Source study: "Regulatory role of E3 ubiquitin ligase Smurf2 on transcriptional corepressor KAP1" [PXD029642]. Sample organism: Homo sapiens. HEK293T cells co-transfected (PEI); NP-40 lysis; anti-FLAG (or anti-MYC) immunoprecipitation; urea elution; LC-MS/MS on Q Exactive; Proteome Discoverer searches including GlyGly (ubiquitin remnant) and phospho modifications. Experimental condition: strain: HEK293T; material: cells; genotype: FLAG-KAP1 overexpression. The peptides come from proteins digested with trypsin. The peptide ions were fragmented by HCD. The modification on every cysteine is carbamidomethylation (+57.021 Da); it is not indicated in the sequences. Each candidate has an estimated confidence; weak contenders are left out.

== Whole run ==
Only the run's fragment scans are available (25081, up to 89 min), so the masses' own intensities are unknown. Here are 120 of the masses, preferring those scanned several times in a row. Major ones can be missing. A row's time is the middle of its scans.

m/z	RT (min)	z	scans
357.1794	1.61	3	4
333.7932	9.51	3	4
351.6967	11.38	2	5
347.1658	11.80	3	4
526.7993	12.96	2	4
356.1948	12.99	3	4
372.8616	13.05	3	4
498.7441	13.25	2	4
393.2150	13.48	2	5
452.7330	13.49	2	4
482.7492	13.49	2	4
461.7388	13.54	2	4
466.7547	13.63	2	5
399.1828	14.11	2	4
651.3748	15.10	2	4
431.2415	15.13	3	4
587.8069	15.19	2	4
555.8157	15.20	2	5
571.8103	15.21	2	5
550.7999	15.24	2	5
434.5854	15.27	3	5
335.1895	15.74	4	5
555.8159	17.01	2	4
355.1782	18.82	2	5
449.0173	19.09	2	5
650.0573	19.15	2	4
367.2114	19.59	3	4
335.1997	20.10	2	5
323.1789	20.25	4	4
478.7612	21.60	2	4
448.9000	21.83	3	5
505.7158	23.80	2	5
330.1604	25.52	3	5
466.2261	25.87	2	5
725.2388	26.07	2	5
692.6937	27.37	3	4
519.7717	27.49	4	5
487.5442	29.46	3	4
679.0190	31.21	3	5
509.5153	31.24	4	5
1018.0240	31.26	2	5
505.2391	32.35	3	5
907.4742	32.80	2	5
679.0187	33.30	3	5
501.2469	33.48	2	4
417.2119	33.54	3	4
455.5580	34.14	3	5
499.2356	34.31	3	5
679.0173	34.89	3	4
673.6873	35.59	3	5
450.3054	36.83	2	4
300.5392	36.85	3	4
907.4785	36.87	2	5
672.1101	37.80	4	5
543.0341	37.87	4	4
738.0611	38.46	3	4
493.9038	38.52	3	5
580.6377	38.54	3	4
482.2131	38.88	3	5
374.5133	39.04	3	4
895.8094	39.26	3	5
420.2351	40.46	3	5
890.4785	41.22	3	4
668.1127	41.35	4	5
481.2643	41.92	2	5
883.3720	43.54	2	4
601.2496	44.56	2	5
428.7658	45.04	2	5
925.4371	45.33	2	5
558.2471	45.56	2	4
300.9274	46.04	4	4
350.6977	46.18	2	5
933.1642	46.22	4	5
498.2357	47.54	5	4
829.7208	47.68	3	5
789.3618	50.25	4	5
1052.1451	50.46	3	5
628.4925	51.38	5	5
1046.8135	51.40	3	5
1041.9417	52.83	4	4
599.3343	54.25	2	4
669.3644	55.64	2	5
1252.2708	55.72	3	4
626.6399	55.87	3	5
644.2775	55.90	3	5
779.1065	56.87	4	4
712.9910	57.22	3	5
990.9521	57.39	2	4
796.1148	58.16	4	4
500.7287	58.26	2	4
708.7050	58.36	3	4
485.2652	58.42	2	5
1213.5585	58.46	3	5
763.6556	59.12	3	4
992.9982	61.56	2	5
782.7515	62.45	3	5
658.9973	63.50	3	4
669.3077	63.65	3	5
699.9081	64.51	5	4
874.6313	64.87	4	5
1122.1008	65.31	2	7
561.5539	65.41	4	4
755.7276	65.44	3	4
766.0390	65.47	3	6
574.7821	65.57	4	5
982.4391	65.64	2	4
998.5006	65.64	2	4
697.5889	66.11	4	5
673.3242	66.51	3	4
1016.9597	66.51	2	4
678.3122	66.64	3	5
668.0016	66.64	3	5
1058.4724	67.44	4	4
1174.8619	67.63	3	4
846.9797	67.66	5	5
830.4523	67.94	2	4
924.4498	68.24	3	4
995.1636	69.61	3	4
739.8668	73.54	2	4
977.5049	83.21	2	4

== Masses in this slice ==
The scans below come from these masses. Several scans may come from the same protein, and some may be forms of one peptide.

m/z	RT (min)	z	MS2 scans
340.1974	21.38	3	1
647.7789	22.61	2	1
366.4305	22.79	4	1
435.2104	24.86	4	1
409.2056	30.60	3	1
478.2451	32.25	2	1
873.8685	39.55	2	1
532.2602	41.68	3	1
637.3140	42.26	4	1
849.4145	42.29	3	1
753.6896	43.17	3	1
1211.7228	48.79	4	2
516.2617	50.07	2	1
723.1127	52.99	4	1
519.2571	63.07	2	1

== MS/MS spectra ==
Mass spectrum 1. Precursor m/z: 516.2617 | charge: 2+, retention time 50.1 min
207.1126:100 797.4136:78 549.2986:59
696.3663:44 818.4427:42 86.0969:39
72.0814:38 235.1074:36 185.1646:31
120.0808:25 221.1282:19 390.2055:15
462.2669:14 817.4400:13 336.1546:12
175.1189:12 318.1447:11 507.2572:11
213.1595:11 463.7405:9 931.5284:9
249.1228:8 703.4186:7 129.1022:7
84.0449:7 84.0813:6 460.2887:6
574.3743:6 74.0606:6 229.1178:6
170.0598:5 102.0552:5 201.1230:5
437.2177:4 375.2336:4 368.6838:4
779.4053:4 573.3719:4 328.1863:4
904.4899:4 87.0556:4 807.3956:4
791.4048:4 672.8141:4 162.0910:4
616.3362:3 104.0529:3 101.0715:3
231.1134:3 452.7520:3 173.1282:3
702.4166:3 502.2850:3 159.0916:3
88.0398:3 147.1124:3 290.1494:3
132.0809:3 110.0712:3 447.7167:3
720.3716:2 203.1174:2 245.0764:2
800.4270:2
Assignments: 207.1126 = a2+, 797.4136 = y7+, 549.2986 = y5+, 696.3663 = y6+, 86.0969 = Imm-L/I, 235.1074 = b2+, 120.0808 = Imm-F, 221.1282 = FT-CO internal, 390.2055 = y7-H2O++, 462.2669 = y4+, 336.1546 = b3+, 175.1189 = y1+, 318.1447 = b3-H2O+, 507.2572 = precursor-H2O++, 463.7405 = y8-H2O++, 249.1228 = FT internal, 74.0606 = Imm-T, 201.1230 = SL internal, 375.2336 = y3+, 779.4053 = y7-H2O+, 231.1134 = FT-H2O internal, 173.1282 = SL-CO internal
Putative peptide: SFTFSSSLR - near certain, 99%
Source protein: Zinc finger protein 670 (ZNF670, Q9BS34)

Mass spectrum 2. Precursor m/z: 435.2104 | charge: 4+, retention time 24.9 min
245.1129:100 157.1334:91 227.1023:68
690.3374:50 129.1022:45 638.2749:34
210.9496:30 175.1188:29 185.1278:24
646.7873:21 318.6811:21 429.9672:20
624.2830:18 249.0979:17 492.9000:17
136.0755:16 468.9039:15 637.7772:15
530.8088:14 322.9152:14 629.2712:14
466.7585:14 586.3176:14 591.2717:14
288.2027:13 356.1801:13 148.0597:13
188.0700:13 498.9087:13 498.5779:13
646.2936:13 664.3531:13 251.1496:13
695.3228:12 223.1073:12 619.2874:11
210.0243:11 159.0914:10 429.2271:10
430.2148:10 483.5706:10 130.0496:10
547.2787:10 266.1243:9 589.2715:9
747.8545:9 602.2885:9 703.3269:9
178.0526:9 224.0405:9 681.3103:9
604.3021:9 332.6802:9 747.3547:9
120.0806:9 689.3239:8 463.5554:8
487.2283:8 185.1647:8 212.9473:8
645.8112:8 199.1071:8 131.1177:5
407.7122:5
Assignments: 245.1129 = y2+, 157.1334 = a2+, 227.1023 = y2-H2O+, 690.3374 = b12++, 185.1278 = b2+, 136.0755 = Imm-Y, 148.0597 = y1+, 498.9087 = b13+++ 13C, 498.5779 = b13+++, 130.0496 = y1-H2O+, 747.8545 = b13++ 13C, 747.3547 = b13++
Putative peptide: ALQHSYLHKDEGNPE - very likely, 90%
Source protein: Cyclin-dependent kinase 4 (CDK4, P11802)

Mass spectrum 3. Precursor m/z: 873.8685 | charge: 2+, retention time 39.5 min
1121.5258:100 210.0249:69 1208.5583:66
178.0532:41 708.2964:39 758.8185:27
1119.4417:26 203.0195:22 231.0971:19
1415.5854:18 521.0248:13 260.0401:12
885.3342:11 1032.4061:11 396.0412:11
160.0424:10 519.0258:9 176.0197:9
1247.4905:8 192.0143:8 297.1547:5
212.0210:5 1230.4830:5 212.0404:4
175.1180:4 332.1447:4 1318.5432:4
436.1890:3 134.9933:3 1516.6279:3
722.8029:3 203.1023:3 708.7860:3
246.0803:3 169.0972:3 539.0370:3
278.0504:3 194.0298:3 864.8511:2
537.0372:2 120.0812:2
Assignments: 708.2964 = y12++, 758.8185 = y13++, 1119.4417 = y9+, 231.0971 = b2+, 1415.5854 = y12+, 885.3342 = y7+, 1032.4061 = y8+, 1247.4905 = y10+, 297.1547 = PAQ internal, 1230.4830 = y10-NH3+, 332.1447 = b3+, 1318.5432 = y11+, 436.1890 = y3+, 1516.6279 = y13+, 203.1023 = a2+, 864.8511 = precursor-H2O++, 120.0812 = Imm-F
Putative peptide: TETPAQSFGYNDCEK - near certain, 99%
Source protein: Zinc finger protein 567 (ZNF567, Q8N184)

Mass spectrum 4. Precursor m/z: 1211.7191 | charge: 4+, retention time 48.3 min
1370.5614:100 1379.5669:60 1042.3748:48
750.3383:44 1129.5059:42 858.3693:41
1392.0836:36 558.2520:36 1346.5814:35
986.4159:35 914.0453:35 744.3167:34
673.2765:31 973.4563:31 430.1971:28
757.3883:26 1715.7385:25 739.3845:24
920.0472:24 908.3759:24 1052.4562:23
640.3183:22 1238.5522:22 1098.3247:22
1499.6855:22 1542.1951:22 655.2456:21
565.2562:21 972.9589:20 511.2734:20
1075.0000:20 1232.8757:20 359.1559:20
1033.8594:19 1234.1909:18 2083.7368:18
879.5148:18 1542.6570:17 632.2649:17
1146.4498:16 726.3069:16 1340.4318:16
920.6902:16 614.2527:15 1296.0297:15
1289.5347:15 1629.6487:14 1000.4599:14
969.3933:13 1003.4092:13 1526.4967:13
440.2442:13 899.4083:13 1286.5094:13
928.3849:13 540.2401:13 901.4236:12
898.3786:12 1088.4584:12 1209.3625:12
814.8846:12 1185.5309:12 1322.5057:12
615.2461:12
Assignments: none
Putative peptide: no reliable match

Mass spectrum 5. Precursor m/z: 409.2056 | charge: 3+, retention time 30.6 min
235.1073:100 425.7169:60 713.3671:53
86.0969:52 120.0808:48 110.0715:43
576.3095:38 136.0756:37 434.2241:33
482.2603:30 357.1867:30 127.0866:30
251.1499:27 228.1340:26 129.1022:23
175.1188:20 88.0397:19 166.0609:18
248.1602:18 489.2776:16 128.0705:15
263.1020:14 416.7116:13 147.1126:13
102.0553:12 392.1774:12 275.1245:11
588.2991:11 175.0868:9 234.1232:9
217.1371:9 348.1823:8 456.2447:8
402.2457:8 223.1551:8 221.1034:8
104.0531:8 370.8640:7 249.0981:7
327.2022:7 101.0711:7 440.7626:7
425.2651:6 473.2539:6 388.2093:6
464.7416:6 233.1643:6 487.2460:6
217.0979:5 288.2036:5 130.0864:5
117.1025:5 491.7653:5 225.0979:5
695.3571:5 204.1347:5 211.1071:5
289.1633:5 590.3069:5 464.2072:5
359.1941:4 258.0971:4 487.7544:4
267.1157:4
Assignments: 235.1073 = a2+, 425.7169 = y7++, 713.3671 = y6+, 86.0969 = Imm-L/I, 120.0808 = Imm-F, 110.0715 = Imm-H, 576.3095 = y5+, 482.2603 = y8++, 357.1867 = y6++, 251.1499 = IH internal, 228.1340 = LN internal, 175.1188 = y1+, 88.0397 = a1+, 489.2776 = y4+, 263.1020 = b2+, 416.7116 = y7-H2O++, 275.1245 = HH internal, 348.1823 = y6-H2O++, 402.2457 = y3+, 223.1551 = IH-CO internal, 370.8640 = y9+++, 473.2539 = y8-H2O++, 388.2093 = IHH internal, 225.0979 = HS internal, 695.3571 = y6-H2O+, 289.1633 = y2+
Putative peptide: DFIHHSSLNR - near certain, 99%
Source protein: Zinc finger protein 14 (ZNF14, P17017)

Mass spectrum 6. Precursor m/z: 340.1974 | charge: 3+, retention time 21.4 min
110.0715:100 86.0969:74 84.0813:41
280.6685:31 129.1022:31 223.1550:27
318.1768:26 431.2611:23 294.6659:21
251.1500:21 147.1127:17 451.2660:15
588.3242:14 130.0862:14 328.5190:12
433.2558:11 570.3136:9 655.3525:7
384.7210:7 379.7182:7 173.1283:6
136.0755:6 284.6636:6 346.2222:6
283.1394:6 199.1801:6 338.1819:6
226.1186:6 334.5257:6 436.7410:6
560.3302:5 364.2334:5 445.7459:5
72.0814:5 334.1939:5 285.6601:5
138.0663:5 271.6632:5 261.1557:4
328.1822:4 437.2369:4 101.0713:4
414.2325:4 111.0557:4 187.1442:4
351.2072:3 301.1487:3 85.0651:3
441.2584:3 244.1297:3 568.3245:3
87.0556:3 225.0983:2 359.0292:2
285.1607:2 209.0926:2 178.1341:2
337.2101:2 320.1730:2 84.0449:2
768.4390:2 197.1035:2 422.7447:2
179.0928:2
Assignments: 110.0715 = Imm-H, 86.0969 = Imm-L/I, 84.0813 = Imm-K-NH3, 129.1022 = y1-H2O+, 223.1550 = a2+, 318.1768 = y3+, 431.2611 = y4+, 294.6659 = b5++, 251.1500 = b2+, 147.1127 = y1+, 451.2660 = b4+, 588.3242 = b5+, 130.0862 = y1-NH3+, 433.2558 = b4-H2O+, 570.3136 = b5-H2O+, 655.3525 = y6+, 384.7210 = y7++, 379.7182 = b7++, 284.6636 = y5++, 346.2222 = b3-H2O+, 338.1819 = LSH internal, 334.5257 = precursor-NH3+++, 436.7410 = b8++, 560.3302 = a5+, 364.2334 = b3+, 334.1939 = precursor-H2O+++, 285.6601 = b5-H2O++, 261.1557 = y2+, 328.1822 = y6++, 414.2325 = y4-NH3+, 351.2072 = b6++, 301.1487 = y3-NH3+, 441.2584 = y8++, 244.1297 = y2-NH3+, 568.3245 = y5+, 87.0556 = Imm-N, 225.0983 = SH internal, 320.1730 = LSH-H2O internal, 768.4390 = y7+, 197.1035 = SH-CO internal
Putative peptide: HILSHIGNK - near certain, 99%
Source protein: Zinc finger protein 670 (ZNF670, Q9BS34)

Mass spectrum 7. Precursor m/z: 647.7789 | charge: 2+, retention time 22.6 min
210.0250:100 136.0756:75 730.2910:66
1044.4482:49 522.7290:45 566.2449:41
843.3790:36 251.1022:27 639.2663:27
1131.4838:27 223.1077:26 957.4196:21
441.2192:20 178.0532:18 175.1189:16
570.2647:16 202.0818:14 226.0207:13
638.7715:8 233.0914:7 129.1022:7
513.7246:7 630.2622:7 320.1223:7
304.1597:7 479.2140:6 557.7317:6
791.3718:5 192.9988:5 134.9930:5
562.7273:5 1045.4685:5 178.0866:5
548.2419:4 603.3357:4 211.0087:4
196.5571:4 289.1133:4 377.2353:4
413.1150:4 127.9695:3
Assignments: 136.0756 = Imm-Y, 730.2910 = y5+, 1044.4482 = y8+, 522.7290 = y8++, 566.2449 = y9++, 843.3790 = y6+, 251.1022 = b2+, 639.2663 = precursor-NH3++, 1131.4838 = y9+, 223.1077 = a2+, 957.4196 = y7+, 441.2192 = y3+, 175.1189 = y1+, 570.2647 = y4+, 202.0818 = SN internal, 638.7715 = precursor-H2O++, 233.0914 = b2-H2O+, 513.7246 = y8-H2O++, 320.1223 = b3-H2O+, 304.1597 = y2+, 479.2140 = y7++, 557.7317 = y9-NH3++, 289.1133 = SSN internal
Putative peptide: YSSNLCEHER - near certain, 99%
Source protein: Zinc finger protein 670 (ZNF670, Q9BS34)

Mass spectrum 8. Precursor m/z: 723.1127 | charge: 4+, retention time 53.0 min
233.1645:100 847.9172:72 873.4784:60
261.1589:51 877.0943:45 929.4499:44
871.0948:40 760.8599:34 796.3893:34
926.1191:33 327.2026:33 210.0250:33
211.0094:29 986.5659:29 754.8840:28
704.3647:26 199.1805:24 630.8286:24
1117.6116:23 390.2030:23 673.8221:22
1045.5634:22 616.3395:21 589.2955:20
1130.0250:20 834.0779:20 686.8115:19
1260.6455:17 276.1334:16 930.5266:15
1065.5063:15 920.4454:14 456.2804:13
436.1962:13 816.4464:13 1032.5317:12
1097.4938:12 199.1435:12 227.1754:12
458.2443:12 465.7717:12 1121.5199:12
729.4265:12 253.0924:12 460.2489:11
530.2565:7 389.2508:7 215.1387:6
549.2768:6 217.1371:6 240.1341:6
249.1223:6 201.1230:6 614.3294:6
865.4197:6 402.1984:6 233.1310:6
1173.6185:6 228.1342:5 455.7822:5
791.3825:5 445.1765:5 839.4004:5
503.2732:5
Assignments: 233.1645 = a2+, 847.9172 = y15++, 261.1589 = b2+, 877.0943 = y23+++, 929.4499 = y16++, 796.3893 = y21+++, 926.1191 = y24+++, 754.8840 = y13++, 704.3647 = y12++, 630.8286 = y11++, 390.2030 = b3+, 1045.5634 = y9+, 589.2955 = b10-H2O++, 1130.0250 = y20++, 834.0779 = y22+++, 1260.6455 = y11+, 930.5266 = y8+, 1065.5063 = y19++, 920.4454 = y16-H2O++, 1032.5317 = b9+, 465.7717 = y8++, 1121.5199 = y20-NH3++, 389.2508 = y3+, 249.1223 = TF internal, 402.1984 = KEGS internal, 1173.6185 = y10+, 228.1342 = NL internal, 839.4004 = y15-NH3++
Putative peptide: LFEIKEGSQYGETFSQDSNLNLNKK - near certain, 99%
Source protein: Zinc finger protein 670 (ZNF670, Q9BS34)

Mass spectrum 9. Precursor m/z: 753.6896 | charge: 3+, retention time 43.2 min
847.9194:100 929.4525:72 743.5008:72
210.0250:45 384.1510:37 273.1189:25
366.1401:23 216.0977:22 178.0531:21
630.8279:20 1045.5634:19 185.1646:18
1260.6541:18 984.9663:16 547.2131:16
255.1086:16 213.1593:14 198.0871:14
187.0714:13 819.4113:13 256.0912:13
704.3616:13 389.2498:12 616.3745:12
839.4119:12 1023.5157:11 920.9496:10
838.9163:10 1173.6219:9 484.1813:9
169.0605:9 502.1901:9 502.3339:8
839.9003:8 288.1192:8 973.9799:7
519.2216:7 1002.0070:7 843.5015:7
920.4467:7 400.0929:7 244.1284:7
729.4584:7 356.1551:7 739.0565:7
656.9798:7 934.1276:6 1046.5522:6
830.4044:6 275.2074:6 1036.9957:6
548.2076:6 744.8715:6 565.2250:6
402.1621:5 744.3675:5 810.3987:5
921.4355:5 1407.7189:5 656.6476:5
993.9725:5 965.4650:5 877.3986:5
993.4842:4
Relative to scan 8, the neutral mass is about 630.37 Da lighter. Recurring here: scan 8's y3+, y9+, y10+, y11+, y11++, y12++, y15++ and y16++. Shifted by that mass: that scan's b9+ to 402.1621 (b4+ here).
Assignments: 847.9194 = y15++, 929.4525 = y16++, 384.1510 = b4-H2O+, 273.1189 = GSQ internal, 216.0977 = SQ internal, 630.8279 = y11++, 1045.5634 = y9+, 1260.6541 = y11+, 984.9663 = y17-NH3++, 547.2131 = b5-H2O+, 255.1086 = GSQ-H2O internal, 198.0871 = SQ-H2O internal, 187.0714 = b2+, 819.4113 = y14++, 256.0912 = b3-H2O+, 704.3616 = y12++, 389.2498 = y3+, 616.3745 = y5+, 839.4119 = y15-NH3++, 920.9496 = y16-H2O++ 13C, 838.9163 = y15-H2O++, 1173.6219 = y10+, 169.0605 = b2-H2O+, 502.3339 = y4+, 288.1192 = GET internal, 843.5015 = y7+, 920.4467 = y16-H2O++, 729.4584 = y6+, 275.2074 = y2+, 1036.9957 = y18++, 565.2250 = b5+, 402.1621 = b4+, 810.3987 = y14-H2O++, 1407.7189 = y12+, 993.4842 = y17++
Putative peptide: EGSQYGETFSQDSNLNLNKK - near certain, 99%
Source protein: Zinc finger protein 670 (ZNF670, Q9BS34)

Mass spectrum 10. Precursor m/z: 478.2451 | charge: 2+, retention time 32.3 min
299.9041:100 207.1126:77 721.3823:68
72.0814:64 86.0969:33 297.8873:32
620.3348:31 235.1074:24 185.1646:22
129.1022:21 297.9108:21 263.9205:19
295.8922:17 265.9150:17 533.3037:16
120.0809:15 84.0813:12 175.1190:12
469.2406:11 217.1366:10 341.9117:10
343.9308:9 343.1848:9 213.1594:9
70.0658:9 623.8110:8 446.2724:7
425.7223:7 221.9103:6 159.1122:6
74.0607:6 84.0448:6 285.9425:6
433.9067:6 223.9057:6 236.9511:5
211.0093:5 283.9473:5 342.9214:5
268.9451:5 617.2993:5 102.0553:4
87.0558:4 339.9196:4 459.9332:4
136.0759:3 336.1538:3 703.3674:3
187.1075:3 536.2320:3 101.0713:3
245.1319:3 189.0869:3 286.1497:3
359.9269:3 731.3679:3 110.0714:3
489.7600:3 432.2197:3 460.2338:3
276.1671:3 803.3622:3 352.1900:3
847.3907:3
Assignments: 207.1126 = a2+, 721.3823 = y7+, 86.0969 = Imm-L/I, 620.3348 = y6+, 235.1074 = b2+, 533.3037 = y5+, 120.0809 = Imm-F, 175.1190 = y1+, 469.2406 = precursor-H2O++, 446.2724 = y4+, 425.7223 = y8-H2O++, 74.0607 = Imm-T, 336.1538 = b3+, 703.3674 = y7-H2O+, 352.1900 = y7-H2O++
Putative peptide: SFTSSSALR - near certain, 99%
Source protein: Zinc finger protein 670 (ZNF670, Q9BS34)

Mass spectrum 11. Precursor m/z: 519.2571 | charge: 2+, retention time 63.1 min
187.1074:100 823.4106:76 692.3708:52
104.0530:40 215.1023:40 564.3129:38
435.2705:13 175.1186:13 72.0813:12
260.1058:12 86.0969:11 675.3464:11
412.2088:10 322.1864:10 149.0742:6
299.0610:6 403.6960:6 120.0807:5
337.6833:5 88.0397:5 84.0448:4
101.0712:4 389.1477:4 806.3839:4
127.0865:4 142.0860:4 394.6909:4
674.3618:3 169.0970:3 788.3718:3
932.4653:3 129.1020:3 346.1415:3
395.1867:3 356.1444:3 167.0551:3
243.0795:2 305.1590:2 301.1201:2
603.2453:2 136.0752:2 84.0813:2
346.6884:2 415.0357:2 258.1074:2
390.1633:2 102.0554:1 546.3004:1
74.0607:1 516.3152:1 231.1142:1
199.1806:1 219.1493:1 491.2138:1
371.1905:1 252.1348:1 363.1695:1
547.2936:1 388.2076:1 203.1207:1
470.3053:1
Assignments: 187.1074 = a2+, 823.4106 = y6+, 692.3708 = y5+, 104.0530 = Imm-M, 215.1023 = b2+, 564.3129 = y4+, 435.2705 = y3+, 175.1186 = y1+, 72.0813 = Imm-V, 260.1058 = MQ internal, 86.0969 = Imm-L/I, 675.3464 = y5-NH3+, 412.2088 = y6++, 322.1864 = y2+, 403.6960 = y6-NH3++, 120.0807 = Imm-F, 337.6833 = y5-H2O++, 88.0397 = a1+, 84.0448 = Imm-E-H2O, 101.0712 = Imm-Q, 389.1477 = MQE internal, 806.3839 = y6-NH3+, 674.3618 = y5-H2O+, 346.1415 = b3+, 305.1590 = y2-NH3+, 603.2453 = b5+, 346.6884 = y5++, 258.1074 = QE internal, 102.0554 = Imm-E, 546.3004 = y4-H2O+, 231.1142 = VM internal, 371.1905 = QEI internal, 203.1207 = VM-CO internal
Putative peptide: DVMQEIFR - near certain, 99%
Source protein: Zinc finger protein 670 (ZNF670, Q9BS34)

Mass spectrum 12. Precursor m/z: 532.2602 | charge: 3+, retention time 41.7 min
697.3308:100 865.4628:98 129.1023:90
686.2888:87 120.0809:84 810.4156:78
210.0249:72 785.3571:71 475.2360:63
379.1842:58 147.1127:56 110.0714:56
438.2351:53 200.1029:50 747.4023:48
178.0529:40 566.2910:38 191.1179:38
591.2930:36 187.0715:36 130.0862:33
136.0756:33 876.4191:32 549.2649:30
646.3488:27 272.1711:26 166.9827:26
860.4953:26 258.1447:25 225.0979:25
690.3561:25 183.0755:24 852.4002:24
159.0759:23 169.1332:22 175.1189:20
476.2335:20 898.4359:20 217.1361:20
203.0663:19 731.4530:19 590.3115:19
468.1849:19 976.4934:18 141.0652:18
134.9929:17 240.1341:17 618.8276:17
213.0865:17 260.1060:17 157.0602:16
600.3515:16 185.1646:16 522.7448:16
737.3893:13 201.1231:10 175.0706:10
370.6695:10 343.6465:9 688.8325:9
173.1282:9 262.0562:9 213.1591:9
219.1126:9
Assignments: 697.3308 = y5+, 129.1023 = y1-H2O+, 686.2888 = b6+, 120.0809 = Imm-F, 810.4156 = y6+, 785.3571 = b7+, 147.1127 = y1+, 110.0714 = Imm-H, 438.2351 = y3+, 566.2910 = y4+, 191.1179 = a2+, 130.0862 = y1-NH3+, 136.0756 = Imm-Y, 549.2649 = y4-NH3+, 258.1447 = y2-NH3+, 898.4359 = b8+, 468.1849 = SHNE internal, 343.6465 = b6++, 688.8325 = y11++, 219.1126 = b2+
Putative peptide: AFSHNEVLMQYQK - near certain, 99%
Source protein: Zinc finger protein 567 (ZNF567, Q8N184)

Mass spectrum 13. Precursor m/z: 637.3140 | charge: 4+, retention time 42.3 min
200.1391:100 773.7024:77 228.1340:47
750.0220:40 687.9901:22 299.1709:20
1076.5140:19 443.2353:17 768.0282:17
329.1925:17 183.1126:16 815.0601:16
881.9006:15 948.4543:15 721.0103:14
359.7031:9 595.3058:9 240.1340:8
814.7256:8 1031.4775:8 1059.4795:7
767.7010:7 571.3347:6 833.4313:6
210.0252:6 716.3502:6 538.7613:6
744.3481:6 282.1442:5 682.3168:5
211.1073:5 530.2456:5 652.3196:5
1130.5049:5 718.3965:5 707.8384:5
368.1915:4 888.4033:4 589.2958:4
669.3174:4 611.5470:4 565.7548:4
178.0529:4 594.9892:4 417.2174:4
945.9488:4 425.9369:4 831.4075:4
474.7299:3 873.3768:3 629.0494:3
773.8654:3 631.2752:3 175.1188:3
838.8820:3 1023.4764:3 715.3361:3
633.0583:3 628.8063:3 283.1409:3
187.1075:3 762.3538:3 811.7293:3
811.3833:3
Assignments: 200.1391 = a2+, 773.7024 = y21+++, 228.1340 = b2+, 750.0220 = y20+++, 687.9901 = y18+++, 299.1709 = b3+, 1076.5140 = y9+, 443.2353 = y4+, 329.1925 = y3+, 881.9006 = y15++, 948.4543 = y8+, 721.0103 = y19+++, 359.7031 = y6++, 595.3058 = y10++, 240.1340 = y6+++, 1031.4775 = y18++, 1059.4795 = y9-NH3+, 571.3347 = y5+, 833.4313 = y7+, 716.3502 = y12++, 538.7613 = y9++, 282.1442 = b3-NH3+, 211.1073 = b2-NH3+, 530.2456 = y9-NH3++, 652.3196 = y11++, 718.3965 = y6+, 707.8384 = y12-NH3++, 368.1915 = b4-H2O+, 417.2174 = y7++, 945.9488 = y16++, 474.7299 = y8++, 773.8654 = y13++, 175.1188 = y1+, 633.0583 = precursor-NH3++++, 187.1075 = SV internal
Putative peptide: NLASVGNKSEDQNIQDDFKNPGR - near certain, 99%
Source protein: Zinc finger protein 670 (ZNF670, Q9BS34)

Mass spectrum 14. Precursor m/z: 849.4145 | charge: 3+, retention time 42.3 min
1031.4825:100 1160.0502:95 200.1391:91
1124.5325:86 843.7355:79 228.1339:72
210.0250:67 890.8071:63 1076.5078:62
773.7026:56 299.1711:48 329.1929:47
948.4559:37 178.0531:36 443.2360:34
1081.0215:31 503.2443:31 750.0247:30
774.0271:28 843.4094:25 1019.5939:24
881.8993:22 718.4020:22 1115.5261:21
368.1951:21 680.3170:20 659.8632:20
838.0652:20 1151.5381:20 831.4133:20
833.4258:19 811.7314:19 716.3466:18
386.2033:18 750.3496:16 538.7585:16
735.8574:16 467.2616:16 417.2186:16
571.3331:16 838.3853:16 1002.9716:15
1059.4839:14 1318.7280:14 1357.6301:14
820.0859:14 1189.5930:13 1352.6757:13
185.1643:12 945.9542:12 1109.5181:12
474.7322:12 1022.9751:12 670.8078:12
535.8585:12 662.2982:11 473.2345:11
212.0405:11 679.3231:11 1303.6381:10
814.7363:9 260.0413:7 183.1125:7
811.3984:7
The same neutral mass as scan 13, at another charge and at about the same time. Recurring here: scan 13's y9+, y9++, y12++, y15++, y16++, y18++, y20+++ and y21+++.
Assignments: 1031.4825 = y18++, 1160.0502 = y21++, 200.1391 = a2+, 1124.5325 = y20++, 843.7355 = precursor-NH3+++, 228.1339 = b2+, 1076.5078 = y9+, 773.7026 = y21+++, 299.1711 = b3+, 329.1929 = y3+, 948.4559 = y8+, 443.2360 = y4+, 1081.0215 = y19++, 750.0247 = y20+++, 843.4094 = precursor-H2O+++, 881.8993 = y15++, 718.4020 = y6+, 1115.5261 = b11+, 368.1951 = b4-H2O+, 1151.5381 = y21-NH3++, 833.4258 = y7+, 811.7314 = y22+++ 13C, 716.3466 = y12++, 386.2033 = b4+, 538.7585 = y9++, 735.8574 = b14++, 467.2616 = b5-H2O+, 417.2186 = y7++, 571.3331 = y5+, 838.3853 = y14++, 1002.9716 = y17++, 1059.4839 = y9-NH3+, 1357.6301 = b13+, 1189.5930 = y10+, 945.9542 = y16++, 1109.5181 = b20++, 474.7322 = y8++, 1022.9751 = y18-NH3++, 670.8078 = b13-NH3++, 679.3231 = b13++, 1303.6381 = y11+, 811.3984 = y22+++
Putative peptide: NLASVGNKSEDQNIQDDFKNPGR - near certain, 99%
Source protein: Zinc finger protein 670 (ZNF670, Q9BS34)

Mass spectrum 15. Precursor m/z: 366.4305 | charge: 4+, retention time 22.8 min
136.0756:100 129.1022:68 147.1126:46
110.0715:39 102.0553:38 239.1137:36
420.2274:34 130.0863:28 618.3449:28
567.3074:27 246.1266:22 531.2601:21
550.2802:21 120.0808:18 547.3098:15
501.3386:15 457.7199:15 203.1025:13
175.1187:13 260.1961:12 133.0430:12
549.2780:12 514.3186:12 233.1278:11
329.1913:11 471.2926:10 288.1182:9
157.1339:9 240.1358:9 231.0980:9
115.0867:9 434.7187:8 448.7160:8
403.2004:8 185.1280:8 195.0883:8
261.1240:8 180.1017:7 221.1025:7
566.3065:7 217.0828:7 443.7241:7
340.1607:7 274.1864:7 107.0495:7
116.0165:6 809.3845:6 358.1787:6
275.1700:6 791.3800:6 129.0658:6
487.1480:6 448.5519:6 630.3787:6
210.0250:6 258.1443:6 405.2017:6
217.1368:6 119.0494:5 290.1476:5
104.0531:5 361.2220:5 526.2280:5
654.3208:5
Assignments: 136.0756 = Imm-Y, 129.1022 = y1-H2O+, 147.1126 = y1+, 110.0715 = Imm-H, 102.0553 = Imm-E, 239.1137 = b2+, 420.2274 = y3+, 130.0863 = y1-NH3+, 531.2601 = y4-H2O+, 457.7199 = b8++, 260.1961 = y2+, 133.0430 = Imm-C(cam), 233.1278 = PY-CO internal, 288.1182 = TGE internal, 240.1358 = EK-H2O internal, 448.7160 = b8-H2O++, 403.2004 = y3-NH3+, 261.1240 = PY internal, 221.1025 = b2-H2O+, 340.1607 = b3+, 809.3845 = y6+, 791.3800 = y6-H2O+, 258.1443 = EK internal, 526.2280 = b5+, 654.3208 = b6+
Putative peptide: THTGEKPYECIK - near certain, 99%
Source protein: Zinc finger protein 670 (ZNF670, Q9BS34)

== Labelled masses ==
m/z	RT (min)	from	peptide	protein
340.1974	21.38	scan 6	HILSHIGNK	ZNF670
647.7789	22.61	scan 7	YSSNLCEHER	ZNF670
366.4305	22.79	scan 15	THTGEKPYECIK	ZNF670
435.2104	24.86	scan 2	ALQHSYLHKDEGNPE	CDK4
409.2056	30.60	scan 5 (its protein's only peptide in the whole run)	DFIHHSSLNR	ZNF14 (rests on one peptide)
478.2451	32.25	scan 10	SFTSSSALR	ZNF670
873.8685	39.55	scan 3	TETPAQSFGYNDCEK	ZNF567
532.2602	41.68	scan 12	AFSHNEVLMQYQK	ZNF567
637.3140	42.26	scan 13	NLASVGNKSEDQNIQDDFKNPGR	ZNF670
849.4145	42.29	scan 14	NLASVGNKSEDQNIQDDFKNPGR	ZNF670
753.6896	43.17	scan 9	EGSQYGETFSQDSNLNLNKK	ZNF670
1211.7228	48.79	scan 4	not assigned	-
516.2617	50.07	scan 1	SFTFSSSLR	ZNF670
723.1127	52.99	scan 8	LFEIKEGSQYGETFSQDSNLNLNKK	ZNF670
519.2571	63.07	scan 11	DVMQEIFR	ZNF670

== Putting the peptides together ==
- Scans 1, 6, 7, 8, 9, 10, 11, 13, 14 and 15: 9 peptides of Zinc finger protein 670 (ZNF670, Q9BS34). These scans cover residues 31-61, 71-95, 121-129, 233-241, 274-285, 320-329 and 345-353 of its 389 residues.
- Scans 3 and 12: 2 peptides of Zinc finger protein 567 (ZNF567, Q8N184). These scans cover residues 190-217 of its 647 residues.